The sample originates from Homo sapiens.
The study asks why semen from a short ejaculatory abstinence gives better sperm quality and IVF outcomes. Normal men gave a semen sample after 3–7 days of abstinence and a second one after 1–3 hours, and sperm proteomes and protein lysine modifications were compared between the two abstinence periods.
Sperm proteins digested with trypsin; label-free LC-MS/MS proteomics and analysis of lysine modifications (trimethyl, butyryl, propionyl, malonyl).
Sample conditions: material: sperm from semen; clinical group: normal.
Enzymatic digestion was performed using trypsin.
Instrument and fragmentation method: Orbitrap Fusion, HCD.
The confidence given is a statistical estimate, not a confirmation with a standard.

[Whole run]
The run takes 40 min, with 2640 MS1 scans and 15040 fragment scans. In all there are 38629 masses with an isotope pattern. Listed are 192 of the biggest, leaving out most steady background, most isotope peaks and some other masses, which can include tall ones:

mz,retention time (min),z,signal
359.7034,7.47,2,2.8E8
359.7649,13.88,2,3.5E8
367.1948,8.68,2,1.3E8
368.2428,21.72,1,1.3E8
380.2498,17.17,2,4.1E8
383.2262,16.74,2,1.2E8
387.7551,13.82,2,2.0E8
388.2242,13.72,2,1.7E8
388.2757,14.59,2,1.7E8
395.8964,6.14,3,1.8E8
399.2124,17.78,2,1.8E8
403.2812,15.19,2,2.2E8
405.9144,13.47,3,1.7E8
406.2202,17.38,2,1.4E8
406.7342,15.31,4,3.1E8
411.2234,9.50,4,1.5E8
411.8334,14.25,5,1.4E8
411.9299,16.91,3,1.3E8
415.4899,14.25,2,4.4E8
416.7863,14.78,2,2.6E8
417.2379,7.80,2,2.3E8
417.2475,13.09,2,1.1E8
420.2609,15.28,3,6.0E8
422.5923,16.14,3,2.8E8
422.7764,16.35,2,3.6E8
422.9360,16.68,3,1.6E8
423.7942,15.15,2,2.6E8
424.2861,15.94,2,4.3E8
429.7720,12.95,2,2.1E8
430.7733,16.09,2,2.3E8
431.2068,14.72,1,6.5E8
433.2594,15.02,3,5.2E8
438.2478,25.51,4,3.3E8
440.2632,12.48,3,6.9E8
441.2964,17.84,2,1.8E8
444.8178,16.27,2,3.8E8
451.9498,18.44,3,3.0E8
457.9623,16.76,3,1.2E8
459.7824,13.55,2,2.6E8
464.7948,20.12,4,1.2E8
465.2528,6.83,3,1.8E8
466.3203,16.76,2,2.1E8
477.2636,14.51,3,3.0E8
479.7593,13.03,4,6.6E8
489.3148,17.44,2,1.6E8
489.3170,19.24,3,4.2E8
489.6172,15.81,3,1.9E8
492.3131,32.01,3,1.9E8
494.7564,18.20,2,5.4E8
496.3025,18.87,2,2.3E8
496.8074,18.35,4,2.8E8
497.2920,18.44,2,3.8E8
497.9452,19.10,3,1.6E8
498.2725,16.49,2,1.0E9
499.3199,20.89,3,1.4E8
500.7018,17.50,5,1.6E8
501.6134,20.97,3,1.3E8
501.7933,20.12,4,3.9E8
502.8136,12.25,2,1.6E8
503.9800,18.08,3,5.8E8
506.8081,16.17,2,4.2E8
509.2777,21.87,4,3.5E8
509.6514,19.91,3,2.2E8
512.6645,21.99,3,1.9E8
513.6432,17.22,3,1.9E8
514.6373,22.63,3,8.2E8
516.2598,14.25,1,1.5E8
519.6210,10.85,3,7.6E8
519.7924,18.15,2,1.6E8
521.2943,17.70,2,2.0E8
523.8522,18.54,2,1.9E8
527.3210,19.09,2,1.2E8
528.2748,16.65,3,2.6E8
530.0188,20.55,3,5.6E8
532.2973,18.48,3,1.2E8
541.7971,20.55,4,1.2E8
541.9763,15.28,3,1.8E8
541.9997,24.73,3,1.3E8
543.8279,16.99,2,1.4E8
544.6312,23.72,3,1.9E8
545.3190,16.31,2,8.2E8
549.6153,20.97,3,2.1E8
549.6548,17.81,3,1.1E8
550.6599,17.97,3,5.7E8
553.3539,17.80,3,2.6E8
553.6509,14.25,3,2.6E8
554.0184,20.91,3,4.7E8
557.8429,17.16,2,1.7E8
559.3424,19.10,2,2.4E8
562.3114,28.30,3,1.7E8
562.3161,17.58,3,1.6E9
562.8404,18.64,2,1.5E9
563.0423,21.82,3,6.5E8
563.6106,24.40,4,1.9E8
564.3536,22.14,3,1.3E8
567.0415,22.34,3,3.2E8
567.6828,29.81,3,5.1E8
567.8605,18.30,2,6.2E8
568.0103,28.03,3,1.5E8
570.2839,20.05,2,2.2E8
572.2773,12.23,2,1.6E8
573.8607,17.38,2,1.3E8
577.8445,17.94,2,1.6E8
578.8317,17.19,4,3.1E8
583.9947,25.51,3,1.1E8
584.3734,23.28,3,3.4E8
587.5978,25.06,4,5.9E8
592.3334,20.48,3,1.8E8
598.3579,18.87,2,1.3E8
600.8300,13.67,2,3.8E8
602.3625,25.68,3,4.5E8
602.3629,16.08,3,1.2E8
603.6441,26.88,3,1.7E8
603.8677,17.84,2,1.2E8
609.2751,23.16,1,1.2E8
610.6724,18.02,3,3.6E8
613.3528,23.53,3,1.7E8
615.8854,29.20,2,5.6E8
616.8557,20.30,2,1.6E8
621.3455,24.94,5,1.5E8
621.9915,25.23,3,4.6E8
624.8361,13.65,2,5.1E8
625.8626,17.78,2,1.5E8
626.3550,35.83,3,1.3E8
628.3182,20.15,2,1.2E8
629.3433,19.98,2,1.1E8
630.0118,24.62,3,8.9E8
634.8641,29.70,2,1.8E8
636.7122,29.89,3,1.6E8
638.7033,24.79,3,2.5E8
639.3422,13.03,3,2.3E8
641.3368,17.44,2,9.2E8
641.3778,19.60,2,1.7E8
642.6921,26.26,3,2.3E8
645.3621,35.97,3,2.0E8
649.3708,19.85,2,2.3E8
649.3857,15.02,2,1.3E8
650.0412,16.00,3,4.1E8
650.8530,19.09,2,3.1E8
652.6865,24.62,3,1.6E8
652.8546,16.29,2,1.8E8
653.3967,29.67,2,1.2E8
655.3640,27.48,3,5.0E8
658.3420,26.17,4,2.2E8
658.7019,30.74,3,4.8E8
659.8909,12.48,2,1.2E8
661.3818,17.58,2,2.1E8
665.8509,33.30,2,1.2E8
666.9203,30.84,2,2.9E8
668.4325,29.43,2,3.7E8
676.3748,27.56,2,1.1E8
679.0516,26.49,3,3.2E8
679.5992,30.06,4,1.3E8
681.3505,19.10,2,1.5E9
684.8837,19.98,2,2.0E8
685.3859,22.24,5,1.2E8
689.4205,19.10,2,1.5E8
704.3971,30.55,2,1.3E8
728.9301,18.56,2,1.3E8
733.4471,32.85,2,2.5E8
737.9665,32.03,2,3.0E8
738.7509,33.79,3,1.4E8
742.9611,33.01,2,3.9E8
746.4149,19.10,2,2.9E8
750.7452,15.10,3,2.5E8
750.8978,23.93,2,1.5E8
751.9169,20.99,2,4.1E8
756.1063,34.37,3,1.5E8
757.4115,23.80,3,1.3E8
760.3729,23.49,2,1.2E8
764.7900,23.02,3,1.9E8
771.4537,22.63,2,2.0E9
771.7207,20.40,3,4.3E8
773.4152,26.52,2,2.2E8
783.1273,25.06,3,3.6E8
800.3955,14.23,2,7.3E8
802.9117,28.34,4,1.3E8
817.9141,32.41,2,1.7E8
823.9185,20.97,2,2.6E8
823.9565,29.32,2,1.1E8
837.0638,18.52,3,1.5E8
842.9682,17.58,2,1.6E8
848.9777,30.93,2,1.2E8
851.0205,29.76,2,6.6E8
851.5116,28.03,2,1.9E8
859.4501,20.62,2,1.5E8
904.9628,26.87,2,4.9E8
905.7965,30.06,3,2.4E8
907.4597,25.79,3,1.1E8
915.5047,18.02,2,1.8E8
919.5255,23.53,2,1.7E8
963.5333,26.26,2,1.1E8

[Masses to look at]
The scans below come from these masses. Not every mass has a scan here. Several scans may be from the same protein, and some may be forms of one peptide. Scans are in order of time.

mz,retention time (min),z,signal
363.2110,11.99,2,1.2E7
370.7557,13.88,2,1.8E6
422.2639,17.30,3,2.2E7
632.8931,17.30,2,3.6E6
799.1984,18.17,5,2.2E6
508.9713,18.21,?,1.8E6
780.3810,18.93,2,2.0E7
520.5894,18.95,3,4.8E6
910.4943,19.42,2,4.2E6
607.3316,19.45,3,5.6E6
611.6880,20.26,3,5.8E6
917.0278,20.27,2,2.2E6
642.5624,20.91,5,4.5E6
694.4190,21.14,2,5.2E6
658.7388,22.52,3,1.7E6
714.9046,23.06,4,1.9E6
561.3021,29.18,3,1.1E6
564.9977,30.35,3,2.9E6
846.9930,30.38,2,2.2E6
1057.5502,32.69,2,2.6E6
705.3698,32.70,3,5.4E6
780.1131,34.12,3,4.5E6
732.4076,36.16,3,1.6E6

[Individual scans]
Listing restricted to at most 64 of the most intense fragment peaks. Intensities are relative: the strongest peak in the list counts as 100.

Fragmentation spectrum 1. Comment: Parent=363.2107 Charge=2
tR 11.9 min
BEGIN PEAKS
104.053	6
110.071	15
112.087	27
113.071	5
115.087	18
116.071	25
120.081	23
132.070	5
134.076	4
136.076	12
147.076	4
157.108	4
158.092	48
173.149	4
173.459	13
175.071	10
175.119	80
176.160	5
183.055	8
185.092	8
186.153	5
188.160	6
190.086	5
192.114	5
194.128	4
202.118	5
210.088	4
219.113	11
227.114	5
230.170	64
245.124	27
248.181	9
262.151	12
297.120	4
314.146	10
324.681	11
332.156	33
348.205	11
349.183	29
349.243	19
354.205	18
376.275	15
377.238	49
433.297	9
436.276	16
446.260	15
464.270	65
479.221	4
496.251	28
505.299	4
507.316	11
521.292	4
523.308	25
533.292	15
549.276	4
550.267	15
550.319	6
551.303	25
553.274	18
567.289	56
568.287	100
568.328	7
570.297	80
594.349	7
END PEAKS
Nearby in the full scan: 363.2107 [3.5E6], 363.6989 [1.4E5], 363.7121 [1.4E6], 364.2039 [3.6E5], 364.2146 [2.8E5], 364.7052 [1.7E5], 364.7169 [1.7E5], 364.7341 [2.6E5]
What it could be: no confident match

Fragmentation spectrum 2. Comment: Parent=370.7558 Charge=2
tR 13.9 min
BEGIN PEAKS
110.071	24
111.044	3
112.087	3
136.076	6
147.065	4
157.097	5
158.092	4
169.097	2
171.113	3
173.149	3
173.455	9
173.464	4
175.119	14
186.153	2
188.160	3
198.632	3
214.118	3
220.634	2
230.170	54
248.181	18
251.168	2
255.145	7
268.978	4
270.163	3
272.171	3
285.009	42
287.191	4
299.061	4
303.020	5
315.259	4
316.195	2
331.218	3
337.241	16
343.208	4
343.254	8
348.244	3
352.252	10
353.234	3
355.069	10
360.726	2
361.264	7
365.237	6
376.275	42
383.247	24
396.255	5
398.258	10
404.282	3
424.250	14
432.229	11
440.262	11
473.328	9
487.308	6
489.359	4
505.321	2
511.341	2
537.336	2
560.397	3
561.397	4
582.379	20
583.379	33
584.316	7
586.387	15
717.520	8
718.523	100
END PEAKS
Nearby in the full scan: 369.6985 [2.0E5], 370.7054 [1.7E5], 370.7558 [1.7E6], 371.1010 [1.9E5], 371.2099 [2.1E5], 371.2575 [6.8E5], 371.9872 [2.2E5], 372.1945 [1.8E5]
What it could be: no reliable match

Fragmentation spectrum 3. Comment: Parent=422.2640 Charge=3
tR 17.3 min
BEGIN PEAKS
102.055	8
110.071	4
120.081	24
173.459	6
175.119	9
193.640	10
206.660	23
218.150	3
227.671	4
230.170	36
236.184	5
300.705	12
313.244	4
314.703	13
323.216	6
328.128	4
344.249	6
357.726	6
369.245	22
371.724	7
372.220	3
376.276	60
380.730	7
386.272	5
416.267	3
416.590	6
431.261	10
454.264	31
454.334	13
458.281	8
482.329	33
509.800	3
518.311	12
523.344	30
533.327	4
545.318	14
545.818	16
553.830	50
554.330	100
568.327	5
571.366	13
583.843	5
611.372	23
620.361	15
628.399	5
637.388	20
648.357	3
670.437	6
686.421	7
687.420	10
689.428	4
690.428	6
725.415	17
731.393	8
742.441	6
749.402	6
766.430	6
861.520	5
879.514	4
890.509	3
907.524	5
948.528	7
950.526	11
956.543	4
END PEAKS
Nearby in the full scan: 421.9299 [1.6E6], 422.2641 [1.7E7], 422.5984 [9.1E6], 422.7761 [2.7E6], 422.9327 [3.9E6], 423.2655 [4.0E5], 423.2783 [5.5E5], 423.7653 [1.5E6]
What it could be:
1. (tmt)-REIGGFK(tmt) (confidence 85%)
2. (tmt)-RIEGGFK(tmt) (confidence 5%)
Protein: Dynein regulatory complex protein 9 (IQCG, Q9H095)
Explained peaks (best match):
* 376.276 = y1
* 230.170 = intact tag
* 523.344 = y2
* 120.081 = imm F
* 611.372 = b3-NH3
* 637.388 = y4
* 725.415 = b5-NH3
* 620.361 = y4-NH3
* 314.703 = b3++
* 193.640 = b1++
* 102.055 = imm E
* 371.724 = b5++
* 416.590 = precursor-NH3+++
* 742.441 = b5
* 628.399 = b3
* 386.272 = b1
* 879.514 = y6

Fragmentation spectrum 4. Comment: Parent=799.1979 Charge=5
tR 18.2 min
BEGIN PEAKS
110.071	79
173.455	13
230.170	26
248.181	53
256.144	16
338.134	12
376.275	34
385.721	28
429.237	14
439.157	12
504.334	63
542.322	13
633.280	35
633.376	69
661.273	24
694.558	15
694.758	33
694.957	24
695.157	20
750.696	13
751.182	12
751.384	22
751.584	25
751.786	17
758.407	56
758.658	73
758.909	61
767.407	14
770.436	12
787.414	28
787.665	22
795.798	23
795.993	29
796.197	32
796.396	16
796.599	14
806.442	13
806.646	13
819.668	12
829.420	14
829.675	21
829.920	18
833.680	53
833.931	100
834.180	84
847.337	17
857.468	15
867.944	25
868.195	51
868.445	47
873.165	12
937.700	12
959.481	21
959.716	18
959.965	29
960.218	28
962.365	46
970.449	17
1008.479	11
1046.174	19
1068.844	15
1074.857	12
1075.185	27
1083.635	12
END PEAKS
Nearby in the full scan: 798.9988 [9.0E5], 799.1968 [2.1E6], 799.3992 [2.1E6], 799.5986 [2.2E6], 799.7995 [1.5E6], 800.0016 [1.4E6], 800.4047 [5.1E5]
What it could be: no peptide assigned

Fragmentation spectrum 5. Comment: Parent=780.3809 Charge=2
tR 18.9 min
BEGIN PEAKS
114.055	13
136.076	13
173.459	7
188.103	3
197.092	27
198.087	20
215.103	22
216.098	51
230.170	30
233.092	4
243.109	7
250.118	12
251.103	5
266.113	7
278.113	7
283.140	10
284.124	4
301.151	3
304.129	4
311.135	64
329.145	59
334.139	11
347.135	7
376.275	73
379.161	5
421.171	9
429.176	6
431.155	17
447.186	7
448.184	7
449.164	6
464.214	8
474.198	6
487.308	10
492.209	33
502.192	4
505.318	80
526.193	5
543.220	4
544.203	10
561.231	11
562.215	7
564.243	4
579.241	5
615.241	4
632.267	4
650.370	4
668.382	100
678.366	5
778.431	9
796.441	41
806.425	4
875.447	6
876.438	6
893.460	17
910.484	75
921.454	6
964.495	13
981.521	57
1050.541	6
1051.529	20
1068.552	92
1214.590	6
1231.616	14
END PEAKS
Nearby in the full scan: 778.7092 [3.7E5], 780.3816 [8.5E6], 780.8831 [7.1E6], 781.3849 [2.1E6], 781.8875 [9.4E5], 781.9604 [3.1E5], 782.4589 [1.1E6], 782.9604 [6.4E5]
What it could be:
1. (ac)-ATNYSANQYEK(tmt) (confidence 99%)
Protein: Protein Flattop (CFAP126, Q5VTH2)
Explained peaks:
* 668.382 = y3
* 1068.552 = y7
* 505.318 = y2
* 910.484 = y5
* 376.275 = y1
* 311.135 = b3-H2O
* 329.145 = b3
* 981.521 = y6
* 216.098 = int TN
* 796.441 = y4
* 492.209 = b4
* 230.170 = intact tag
* 197.092 = b2-H2O
* 215.103 = b2
* 198.087 = int TN-H2O
* 1051.529 = y7-NH3
* 893.460 = y5-NH3
* 1231.616 = y8
* 964.495 = y6-NH3
* 136.076 = imm Y
* 114.055 = b1
* 250.118 = int NY-CO
* 561.231 = b5-H2O
* 487.308 = y2-H2O
* 778.431 = y4-H2O
* 421.171 = int QYE
* 464.214 = a4
* 278.113 = int NY
* 243.109 = int NQ
* 562.215 = b5-NH3
* 474.198 = b4-H2O
* 1214.590 = y8-NH3
* 1050.541 = y7-H2O
* 251.103 = int YS
* 579.241 = b5
* 379.161 = int TNY
* 233.092 = int YS-H2O
* 632.267 = b6-H2O
* 650.370 = y3-H2O
* 188.103 = int TN-CO
* 301.151 = a3

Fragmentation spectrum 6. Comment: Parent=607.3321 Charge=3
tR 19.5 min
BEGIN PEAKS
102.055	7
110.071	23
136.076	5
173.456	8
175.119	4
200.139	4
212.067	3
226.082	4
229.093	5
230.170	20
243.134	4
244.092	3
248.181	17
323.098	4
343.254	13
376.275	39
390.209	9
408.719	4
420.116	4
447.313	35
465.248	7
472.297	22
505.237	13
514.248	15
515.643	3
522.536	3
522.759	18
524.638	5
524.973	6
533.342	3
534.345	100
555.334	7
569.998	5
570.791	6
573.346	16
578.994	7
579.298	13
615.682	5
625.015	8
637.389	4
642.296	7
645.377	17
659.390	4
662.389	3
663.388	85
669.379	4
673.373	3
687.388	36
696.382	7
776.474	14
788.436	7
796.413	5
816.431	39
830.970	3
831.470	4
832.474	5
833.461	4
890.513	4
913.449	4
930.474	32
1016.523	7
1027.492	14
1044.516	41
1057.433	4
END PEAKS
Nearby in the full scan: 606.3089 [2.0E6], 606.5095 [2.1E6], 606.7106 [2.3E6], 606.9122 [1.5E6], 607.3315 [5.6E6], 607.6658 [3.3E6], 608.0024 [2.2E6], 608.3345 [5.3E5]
What it could be:
1. (tmt)-IETNENNLESAK(tmt) (confidence 99%)
Protein: Cytoskeleton-associated protein 4 (CKAP4, Q07065)
Explained peaks:
* 534.345 = y3
* 663.388 = y4
* 1044.516 = b7
* 376.275 = y1
* 816.431 = b5
* 687.388 = b4
* 447.313 = y2
* 930.474 = b6
* 472.297 = b2
* 230.170 = intact tag
* 645.377 = y4-H2O
* 573.346 = b3
* 776.474 = y5
* 1027.492 = b7-NH3
* 343.254 = b1
* 788.436 = a5
* 102.055 = imm E
* 555.334 = b3-H2O
* 1016.523 = a7
* 229.093 = int NN
* 669.379 = b4-H2O
* 890.513 = y6
* 659.390 = a4
* 243.134 = int LE
* 226.082 = int NE-H2O
* 913.449 = b6-NH3
* 244.092 = int NE

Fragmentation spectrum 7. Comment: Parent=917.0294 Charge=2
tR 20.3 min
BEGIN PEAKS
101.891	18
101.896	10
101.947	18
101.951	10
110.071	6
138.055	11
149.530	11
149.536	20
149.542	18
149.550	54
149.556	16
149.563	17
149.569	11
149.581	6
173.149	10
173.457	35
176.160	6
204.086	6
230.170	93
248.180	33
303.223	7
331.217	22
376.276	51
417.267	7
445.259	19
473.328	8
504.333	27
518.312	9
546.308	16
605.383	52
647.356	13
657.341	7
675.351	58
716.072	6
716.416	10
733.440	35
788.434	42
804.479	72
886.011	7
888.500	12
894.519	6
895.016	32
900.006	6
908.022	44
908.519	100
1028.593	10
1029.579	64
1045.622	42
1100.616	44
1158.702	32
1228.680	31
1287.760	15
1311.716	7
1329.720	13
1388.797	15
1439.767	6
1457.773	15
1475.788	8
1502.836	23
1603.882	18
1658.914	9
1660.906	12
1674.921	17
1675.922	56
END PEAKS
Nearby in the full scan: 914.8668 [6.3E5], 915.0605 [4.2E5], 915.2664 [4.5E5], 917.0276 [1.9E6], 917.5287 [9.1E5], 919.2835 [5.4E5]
What it could be:
1. (tmt)-TNTELQIAQTQK(tmt) (confidence 99%)
Protein: Dynein regulatory complex protein 9 (IQCG, Q9H095)
Explained peaks:
* 908.519 = precursor-NH3++
* 230.170 = intact tag
* 804.479 = y5
* 1029.579 = b7
* 675.351 = b4
* 605.383 = y3
* 376.276 = y1
* 908.022 = precursor-H2O++
* 1100.616 = b8
* 1045.622 = y7
* 788.434 = b5
* 733.440 = y4
* 1158.702 = y8
* 1228.680 = b9
* 504.333 = y2
* 1502.836 = y11
* 331.217 = b1
* 445.259 = b2
* 546.308 = b3
* 1287.760 = y9
* 1388.797 = y10
* 1457.773 = b11
* 1329.720 = b10
* 647.356 = a4
* 716.416 = y4-NH3
* 1028.593 = y7-NH3
* 518.312 = a3
* 303.223 = a1
* 1311.716 = b10-H2O
* 657.341 = b4-H2O
* 417.267 = a2
* 1439.767 = b11-H2O

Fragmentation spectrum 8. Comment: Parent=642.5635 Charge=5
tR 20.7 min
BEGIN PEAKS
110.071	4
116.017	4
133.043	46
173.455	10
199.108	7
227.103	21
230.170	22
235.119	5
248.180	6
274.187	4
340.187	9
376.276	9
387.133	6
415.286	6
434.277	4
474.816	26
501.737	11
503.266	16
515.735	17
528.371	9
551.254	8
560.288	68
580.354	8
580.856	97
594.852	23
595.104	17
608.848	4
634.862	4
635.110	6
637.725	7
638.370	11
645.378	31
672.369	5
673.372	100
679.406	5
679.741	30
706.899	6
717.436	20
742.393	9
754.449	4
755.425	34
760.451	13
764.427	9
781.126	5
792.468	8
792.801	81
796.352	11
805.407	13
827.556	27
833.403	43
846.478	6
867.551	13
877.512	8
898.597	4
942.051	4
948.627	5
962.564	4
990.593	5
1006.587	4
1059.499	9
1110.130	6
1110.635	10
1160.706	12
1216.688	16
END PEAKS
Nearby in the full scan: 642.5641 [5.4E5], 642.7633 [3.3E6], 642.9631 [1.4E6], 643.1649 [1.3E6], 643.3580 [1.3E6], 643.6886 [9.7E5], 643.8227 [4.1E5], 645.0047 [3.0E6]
What it could be:
1. (tmt)-ASN(deam)GLC(cam)PEILGK(tmt)PHDPDSQK(tmt)K(tmt) (confidence 95%)
Protein: Protein Flattop (CFAP126, Q5VTH2)
Explained peaks:
* 673.372 = b5
* 580.856 = y6++
* 792.801 = y15+++
* 560.288 = b4
* 133.043 = imm C(cam)
* 833.403 = b6
* 755.425 = y9++
* 645.378 = a5
* 679.741 = y12+++
* 474.816 = y4++
* 230.170 = intact tag
* 227.103 = int PE
* 717.436 = y13+++
* 503.266 = b3
* 867.551 = int PEILGK(tmt)
* 805.407 = a6
* 760.451 = y14+++
* 1160.706 = y6
* 638.370 = y7++
* 1059.499 = b8
* 340.187 = int PEI
* 376.276 = y1
* 528.371 = int LGK(tmt)
* 199.108 = int PE-CO
* 706.899 = y8++
* 387.133 = int C(cam)PE
* 415.286 = int GK(tmt)
* 235.119 = int PH
* 948.627 = y4
* 962.564 = y11++
* 110.071 = imm H

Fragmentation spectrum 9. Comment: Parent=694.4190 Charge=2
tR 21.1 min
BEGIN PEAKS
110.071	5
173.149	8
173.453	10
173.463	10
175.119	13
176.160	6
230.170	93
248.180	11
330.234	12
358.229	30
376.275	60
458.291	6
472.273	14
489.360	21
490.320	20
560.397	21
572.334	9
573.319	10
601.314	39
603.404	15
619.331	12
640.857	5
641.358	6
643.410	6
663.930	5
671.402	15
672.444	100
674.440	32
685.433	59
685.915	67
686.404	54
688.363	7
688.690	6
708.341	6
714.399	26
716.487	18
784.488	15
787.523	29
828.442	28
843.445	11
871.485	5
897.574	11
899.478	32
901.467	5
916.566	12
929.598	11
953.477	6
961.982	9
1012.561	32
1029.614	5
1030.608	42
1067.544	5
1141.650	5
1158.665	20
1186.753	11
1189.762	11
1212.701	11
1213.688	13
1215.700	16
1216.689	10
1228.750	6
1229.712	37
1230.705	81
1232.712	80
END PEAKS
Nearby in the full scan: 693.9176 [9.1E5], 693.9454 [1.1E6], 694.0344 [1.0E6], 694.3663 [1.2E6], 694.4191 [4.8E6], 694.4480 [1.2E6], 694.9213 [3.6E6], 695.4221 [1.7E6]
What it could be:
1. (tmt)-QNELNALK(tmt) (confidence 99%)
Protein: Dynein regulatory complex protein 9 (IQCG, Q9H095)
Explained peaks:
* 230.170 = intact tag
* 376.275 = y1
* 686.404 = a4
* 1030.608 = y7
* 601.314 = b3
* 1012.561 = b7
* 674.440 = y4
* 899.478 = b6
* 358.229 = b1
* 787.523 = y5
* 828.442 = b5
* 714.399 = b4
* 489.360 = y2
* 560.397 = y3
* 472.273 = b2
* 330.234 = a1
* 916.566 = y6
* 573.319 = a3
* 871.485 = a6

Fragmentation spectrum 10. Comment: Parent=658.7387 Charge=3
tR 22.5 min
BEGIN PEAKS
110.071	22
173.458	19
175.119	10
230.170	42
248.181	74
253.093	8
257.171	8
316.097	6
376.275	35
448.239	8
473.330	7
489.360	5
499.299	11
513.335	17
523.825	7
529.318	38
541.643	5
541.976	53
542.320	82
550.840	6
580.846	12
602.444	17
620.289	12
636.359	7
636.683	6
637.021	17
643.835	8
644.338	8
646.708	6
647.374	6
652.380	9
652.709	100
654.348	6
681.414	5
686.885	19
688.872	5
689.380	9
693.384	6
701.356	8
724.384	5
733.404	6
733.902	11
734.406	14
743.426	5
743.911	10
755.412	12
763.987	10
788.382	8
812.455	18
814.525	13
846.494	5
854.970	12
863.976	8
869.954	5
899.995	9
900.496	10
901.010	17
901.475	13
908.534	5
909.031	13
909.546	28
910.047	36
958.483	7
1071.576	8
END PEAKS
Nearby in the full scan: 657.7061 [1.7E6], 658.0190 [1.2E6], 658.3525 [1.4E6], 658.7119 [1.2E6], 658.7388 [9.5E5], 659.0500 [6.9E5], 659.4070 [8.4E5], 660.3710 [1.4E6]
What it could be:
1. (tmt)-W(diox)IQK(tmt)NPDLLK(tmt) (confidence 40%)
2. something unlisted (confidence 60%)
Protein: Protein Flattop (CFAP126, Q5VTH2), if the peptide is right
Explained peaks:
* 230.170 = intact tag
* 376.275 = y1
* 686.885 = b7++
* 602.444 = y3
* 814.525 = y5
* 580.846 = b5++
* 763.987 = y9++
* 689.380 = b3
* 448.239 = b1
* 523.825 = b4++
* 489.360 = y2
* 743.426 = b8++

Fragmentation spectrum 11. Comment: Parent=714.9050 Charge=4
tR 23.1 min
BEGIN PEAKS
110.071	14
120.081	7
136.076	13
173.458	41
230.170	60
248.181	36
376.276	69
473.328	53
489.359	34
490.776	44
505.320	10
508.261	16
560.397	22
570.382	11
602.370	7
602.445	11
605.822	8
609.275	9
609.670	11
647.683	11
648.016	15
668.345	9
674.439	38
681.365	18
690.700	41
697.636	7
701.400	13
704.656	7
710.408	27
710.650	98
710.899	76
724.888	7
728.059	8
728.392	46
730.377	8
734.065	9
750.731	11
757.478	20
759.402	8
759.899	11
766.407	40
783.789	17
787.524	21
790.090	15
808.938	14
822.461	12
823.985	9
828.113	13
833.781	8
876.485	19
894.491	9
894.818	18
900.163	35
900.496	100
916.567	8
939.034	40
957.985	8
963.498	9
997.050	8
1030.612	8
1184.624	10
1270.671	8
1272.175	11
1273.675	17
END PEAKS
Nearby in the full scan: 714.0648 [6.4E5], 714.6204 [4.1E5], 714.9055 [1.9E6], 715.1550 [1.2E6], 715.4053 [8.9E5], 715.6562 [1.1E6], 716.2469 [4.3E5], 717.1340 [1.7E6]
Compared with scan 9, the neutral mass is about 1468.77 Da heavier. The peaks in common include that scan's y1, y2, y3, y4, y5, y6 and y7.
What it could be:
1. (tmt)-YDK(tmt)DTEMK(tmt)QNELNALK(tmt) (confidence 99%)
Protein: Dynein regulatory complex protein 9 (IQCG, Q9H095)
Explained peaks:
* 710.650 = precursor-NH3++++
* 710.899 = precursor-NH3++++ M+1
* 376.276 = y1
* 230.170 = intact tag
* 728.392 = b12+++
* 490.776 = b4++
* 690.700 = b11+++
* 766.407 = b13+++
* 939.034 = y12++
* 674.439 = y4
* 489.359 = y2
* 710.408 = precursor-H2O++++
* 560.397 = y3
* 787.524 = y5
* 783.789 = y14+++
* 508.261 = b2
* 648.016 = b10+++ M+1
* 790.090 = b14+++
* 136.076 = imm Y
* 609.670 = b9+++
* 647.683 = b10+++
* 1184.624 = b14++
* 823.985 = y10++
* 916.567 = y6
* 605.822 = b6++
* 1030.612 = y7

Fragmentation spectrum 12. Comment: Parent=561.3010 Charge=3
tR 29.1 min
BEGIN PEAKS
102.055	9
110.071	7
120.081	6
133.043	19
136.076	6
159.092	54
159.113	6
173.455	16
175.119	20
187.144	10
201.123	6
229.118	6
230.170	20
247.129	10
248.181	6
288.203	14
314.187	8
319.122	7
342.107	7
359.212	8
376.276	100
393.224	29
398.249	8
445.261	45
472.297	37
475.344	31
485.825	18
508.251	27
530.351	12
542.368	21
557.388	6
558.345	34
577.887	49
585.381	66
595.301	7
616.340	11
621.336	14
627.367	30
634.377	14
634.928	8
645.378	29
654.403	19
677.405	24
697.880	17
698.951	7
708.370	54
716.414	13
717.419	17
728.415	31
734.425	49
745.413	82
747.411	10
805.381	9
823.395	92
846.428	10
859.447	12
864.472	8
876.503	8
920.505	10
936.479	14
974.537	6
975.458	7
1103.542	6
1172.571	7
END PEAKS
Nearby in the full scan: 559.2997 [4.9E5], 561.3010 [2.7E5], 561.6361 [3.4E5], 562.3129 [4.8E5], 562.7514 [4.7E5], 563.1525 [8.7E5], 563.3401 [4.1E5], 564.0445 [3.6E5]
What it could be:
1. (tmt)-AGSISTLDSLDFAR (confidence 90%)
Protein: RAB11-binding protein RELCH (RELCH, Q9P260)
Explained peaks:
* 823.395 = y7
* 708.370 = y6
* 445.261 = b3
* 558.345 = b4
* 728.415 = b6-H2O
* 627.367 = b5-H2O
* 645.378 = b5
* 393.224 = y3
* 508.251 = y4
* 175.119 = y1
* 230.170 = intact tag
* 936.479 = y8
* 621.336 = y5
* 530.351 = a4
* 805.381 = y7-H2O
* 120.081 = imm F
* 974.537 = b8

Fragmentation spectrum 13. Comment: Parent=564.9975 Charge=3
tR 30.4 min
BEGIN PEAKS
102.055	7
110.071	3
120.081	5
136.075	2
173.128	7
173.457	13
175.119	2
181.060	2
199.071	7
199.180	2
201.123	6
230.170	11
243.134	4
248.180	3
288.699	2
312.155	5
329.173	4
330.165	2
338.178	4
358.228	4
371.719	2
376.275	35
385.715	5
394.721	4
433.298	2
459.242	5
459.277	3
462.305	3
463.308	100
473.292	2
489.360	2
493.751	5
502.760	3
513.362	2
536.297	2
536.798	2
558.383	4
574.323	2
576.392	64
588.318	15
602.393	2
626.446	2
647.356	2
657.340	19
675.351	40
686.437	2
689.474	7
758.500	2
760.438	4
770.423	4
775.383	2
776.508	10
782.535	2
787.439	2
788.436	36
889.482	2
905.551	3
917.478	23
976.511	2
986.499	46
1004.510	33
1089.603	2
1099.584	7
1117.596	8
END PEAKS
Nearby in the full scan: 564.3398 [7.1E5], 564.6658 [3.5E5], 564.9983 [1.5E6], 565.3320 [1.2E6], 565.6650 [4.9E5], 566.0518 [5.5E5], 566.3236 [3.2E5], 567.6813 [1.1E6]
What it could be:
1. (tmt)-QTESLESLLSK(tmt) (confidence 99%)
Protein: Cytoskeleton-associated protein 4 (CKAP4, Q07065)
Explained peaks:
* 463.308 = y2
* 576.392 = y3
* 986.499 = b7-H2O
* 675.351 = b4
* 788.436 = b5
* 376.275 = y1
* 1004.510 = b7
* 917.478 = b6
* 657.340 = b4-H2O
* 588.318 = b3
* 230.170 = intact tag
* 776.508 = y5
* 1117.596 = b8
* 102.055 = imm E
* 1099.584 = b8-H2O
* 173.128 = int SL-CO
* 689.474 = y4
* 201.123 = int SL
* 312.155 = int ESL-H2O
* 770.423 = b5-H2O
* 358.228 = b1
* 243.134 = int LE
* 558.383 = y3-H2O
* 760.438 = a5
* 905.551 = y6
* 459.277 = b2
* 889.482 = a6
* 288.699 = y3++
* 330.165 = int ESL
* 647.356 = a4
* 976.511 = a7
* 1089.603 = a8
* 758.500 = y5-H2O

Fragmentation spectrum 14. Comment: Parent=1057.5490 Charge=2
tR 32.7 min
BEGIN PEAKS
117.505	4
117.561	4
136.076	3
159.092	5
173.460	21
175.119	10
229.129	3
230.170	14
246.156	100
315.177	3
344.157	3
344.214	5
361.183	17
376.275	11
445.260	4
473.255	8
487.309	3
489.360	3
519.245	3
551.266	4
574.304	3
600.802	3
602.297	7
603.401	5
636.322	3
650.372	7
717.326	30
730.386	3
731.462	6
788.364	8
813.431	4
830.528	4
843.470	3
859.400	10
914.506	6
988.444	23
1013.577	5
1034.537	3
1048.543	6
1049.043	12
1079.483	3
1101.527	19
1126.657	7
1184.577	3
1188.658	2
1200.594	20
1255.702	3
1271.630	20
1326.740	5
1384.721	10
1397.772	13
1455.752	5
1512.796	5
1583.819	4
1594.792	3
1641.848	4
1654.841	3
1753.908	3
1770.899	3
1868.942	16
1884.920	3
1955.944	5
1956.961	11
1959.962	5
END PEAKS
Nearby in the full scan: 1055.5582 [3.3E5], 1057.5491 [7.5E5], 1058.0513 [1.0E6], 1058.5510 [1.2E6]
What it could be:
1. (tmt)-NEEDAAELVALAQAVN(deam)AR (confidence 99%)
Protein: Ubiquitin-like modifier-activating enzyme 1 (UBA1, P22314)
Explained peaks:
* 246.156 = y2
* 717.326 = b4
* 988.444 = b7
* 1200.594 = b9
* 1271.630 = b10
* 1101.527 = b8
* 361.183 = y3
* 1868.942 = b16
* 230.170 = intact tag
* 1397.772 = y14
* 1049.043 = precursor-NH3++
* 859.400 = b6
* 175.119 = y1
* 1384.721 = b11
* 473.255 = b2
* 788.364 = b5
* 602.297 = b3
* 1126.657 = y11
* 914.506 = y9
* 1048.543 = precursor-H2O++
* 344.214 = b1
* 1013.577 = y10
* 1455.752 = b12
* 1326.740 = y13
* 1512.796 = y15
* 1583.819 = b13
* 1641.848 = y16
* 445.260 = a2
* 1255.702 = y12
* 1753.908 = b15
* 1654.841 = b14
* 344.157 = y3-NH3
* 574.304 = a3
* 843.470 = y8
* 730.386 = y7
* 1770.899 = y17
* 229.129 = y2-NH3

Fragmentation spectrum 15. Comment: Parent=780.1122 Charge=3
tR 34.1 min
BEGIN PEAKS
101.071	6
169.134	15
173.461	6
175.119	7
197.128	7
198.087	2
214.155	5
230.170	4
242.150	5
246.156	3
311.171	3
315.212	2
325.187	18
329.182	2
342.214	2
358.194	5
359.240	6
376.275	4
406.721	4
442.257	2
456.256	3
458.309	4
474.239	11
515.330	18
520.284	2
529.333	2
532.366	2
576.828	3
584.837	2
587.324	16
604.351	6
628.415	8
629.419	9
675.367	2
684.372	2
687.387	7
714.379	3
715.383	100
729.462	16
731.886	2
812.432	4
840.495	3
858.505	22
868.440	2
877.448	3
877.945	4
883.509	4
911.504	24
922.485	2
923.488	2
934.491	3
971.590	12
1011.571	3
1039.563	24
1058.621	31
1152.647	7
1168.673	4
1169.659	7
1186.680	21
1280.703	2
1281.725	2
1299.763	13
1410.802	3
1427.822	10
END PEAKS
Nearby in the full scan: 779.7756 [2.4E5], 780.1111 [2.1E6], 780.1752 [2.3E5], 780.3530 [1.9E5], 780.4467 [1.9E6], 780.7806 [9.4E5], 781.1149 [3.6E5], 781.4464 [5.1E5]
What it could be:
1. (tmt)-EDLQPVQIQSLETLGVLAR (confidence 99%)
Protein: Importin-4 (IPO4, Q8TEX9)
Explained peaks:
* 715.383 = b4
* 1058.621 = y10
* 911.504 = b6
* 1039.563 = b7
* 858.505 = y8
* 1186.680 = y11
* 515.330 = y5
* 325.187 = int QPV
* 729.462 = y7
* 587.324 = b3
* 169.134 = int PV-CO
* 1299.763 = y12
* 971.590 = y9
* 474.239 = b2
* 1427.822 = y13
* 628.415 = y6
* 1169.659 = y11-NH3
* 197.128 = int PV
* 1152.647 = b8
* 687.387 = a4
* 175.119 = y1
* 359.240 = y3
* 101.071 = imm Q
* 214.155 = int LQ-CO
* 242.150 = int LQ
* 883.509 = a6
* 1168.673 = y11-H2O
* 458.309 = y4
* 812.432 = b5
* 230.170 = intact tag
* 246.156 = y2
* 311.171 = int IQS-H2O
* 1410.802 = y13-NH3
* 1011.571 = a7
* 840.495 = y8-H2O
* 1280.703 = b9
* 329.182 = int IQS
* 584.837 = y11-H2O++
* 342.214 = y3-NH3

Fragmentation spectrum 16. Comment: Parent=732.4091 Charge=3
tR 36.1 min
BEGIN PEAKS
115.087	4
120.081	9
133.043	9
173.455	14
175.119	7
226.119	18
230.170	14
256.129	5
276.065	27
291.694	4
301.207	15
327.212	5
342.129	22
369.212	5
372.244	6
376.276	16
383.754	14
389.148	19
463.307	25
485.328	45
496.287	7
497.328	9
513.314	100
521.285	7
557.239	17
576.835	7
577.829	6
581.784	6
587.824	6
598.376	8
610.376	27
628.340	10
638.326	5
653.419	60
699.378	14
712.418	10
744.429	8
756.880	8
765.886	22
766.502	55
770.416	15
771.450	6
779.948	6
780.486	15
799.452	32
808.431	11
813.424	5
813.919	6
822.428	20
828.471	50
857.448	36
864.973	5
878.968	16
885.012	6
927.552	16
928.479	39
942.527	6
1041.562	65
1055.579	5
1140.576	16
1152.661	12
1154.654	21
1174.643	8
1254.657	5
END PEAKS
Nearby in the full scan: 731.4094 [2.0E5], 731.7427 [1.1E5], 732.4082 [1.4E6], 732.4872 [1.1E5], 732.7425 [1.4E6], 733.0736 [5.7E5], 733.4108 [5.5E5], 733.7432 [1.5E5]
What it could be:
1. (tmt)-AALPALC(cam)DLLASAADPQIR (confidence 99%)
Protein: Importin-4 (IPO4, Q8TEX9)
Explained peaks:
* 513.314 = y4
* 1041.562 = b8
* 653.419 = b5
* 766.502 = b6
* 485.328 = b3
* 928.479 = y9
* 857.448 = y8
* 276.065 = int C(cam)D
* 1154.654 = b9
* 389.148 = int LC(cam)D
* 226.119 = int PQ
* 557.239 = int PALC(cam)D
* 301.207 = b1
* 770.416 = y7
* 699.378 = y6
* 230.170 = intact tag
* 628.340 = y5
* 133.043 = imm C(cam)
* 521.285 = y10++
* 175.119 = y1
* 496.287 = y4-NH3
* 372.244 = b2
* 577.829 = y11++

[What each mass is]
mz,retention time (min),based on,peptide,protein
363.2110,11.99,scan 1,unknown,-
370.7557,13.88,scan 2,unknown,-
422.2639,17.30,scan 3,(tmt)-REIGGFK(tmt),IQCG
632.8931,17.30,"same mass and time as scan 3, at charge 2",(tmt)-REIGGFK(tmt),IQCG
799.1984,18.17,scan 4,unknown,-
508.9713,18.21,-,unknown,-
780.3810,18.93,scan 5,(ac)-ATNYSANQYEK(tmt),CFAP126
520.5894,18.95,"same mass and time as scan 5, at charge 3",(ac)-ATNYSANQYEK(tmt),CFAP126
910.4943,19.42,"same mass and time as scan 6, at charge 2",(tmt)-IETNENNLESAK(tmt),CKAP4
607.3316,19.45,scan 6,(tmt)-IETNENNLESAK(tmt),CKAP4
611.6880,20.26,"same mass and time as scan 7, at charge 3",(tmt)-TNTELQIAQTQK(tmt),IQCG
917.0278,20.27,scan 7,(tmt)-TNTELQIAQTQK(tmt),IQCG
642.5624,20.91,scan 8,(tmt)-ASN(deam)GLC(cam)PEILGK(tmt)PHDPDSQK(tmt)K(tmt),CFAP126
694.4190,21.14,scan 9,(tmt)-QNELNALK(tmt),IQCG
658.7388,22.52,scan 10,(tmt)-W(diox)IQK(tmt)NPDLLK(tmt) (only a guess),"CFAP126, if the peptide is right"
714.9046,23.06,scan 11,(tmt)-YDK(tmt)DTEMK(tmt)QNELNALK(tmt),IQCG
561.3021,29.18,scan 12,(tmt)-AGSISTLDSLDFAR,RELCH
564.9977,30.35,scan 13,(tmt)-QTESLESLLSK(tmt),CKAP4
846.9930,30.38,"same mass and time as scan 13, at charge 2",(tmt)-QTESLESLLSK(tmt),CKAP4
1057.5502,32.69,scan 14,(tmt)-NEEDAAELVALAQAVN(deam)AR,UBA1
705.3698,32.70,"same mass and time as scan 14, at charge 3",(tmt)-NEEDAAELVALAQAVN(deam)AR,UBA1
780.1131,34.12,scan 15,(tmt)-EDLQPVQIQSLETLGVLAR,IPO4
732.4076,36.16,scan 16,(tmt)-AALPALC(cam)DLLASAADPQIR,IPO4

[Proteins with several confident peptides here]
- Scans 3, 7, 9 and 11: 4 peptides of Dynein regulatory complex protein 9 (IQCG, Q9H095). These scans cover residues 271-282, 334-349 and 411-417 of its 443 residues.
- Scans 5 and 8: 2 peptides of Protein Flattop (CFAP126, Q5VTH2). These scans cover residues 2-12 and 105-125 of its 177 residues. Scan 10 may belong here too.
- Scans 6 and 13: 2 peptides of Cytoskeleton-associated protein 4 (CKAP4, Q07065). These scans cover residues 430-440 and 567-578 of its 602 residues.
- Scans 15 and 16: 2 peptides of Importin-4 (IPO4, Q8TEX9). These scans cover residues 36-54 and 535-553 of its 1081 residues.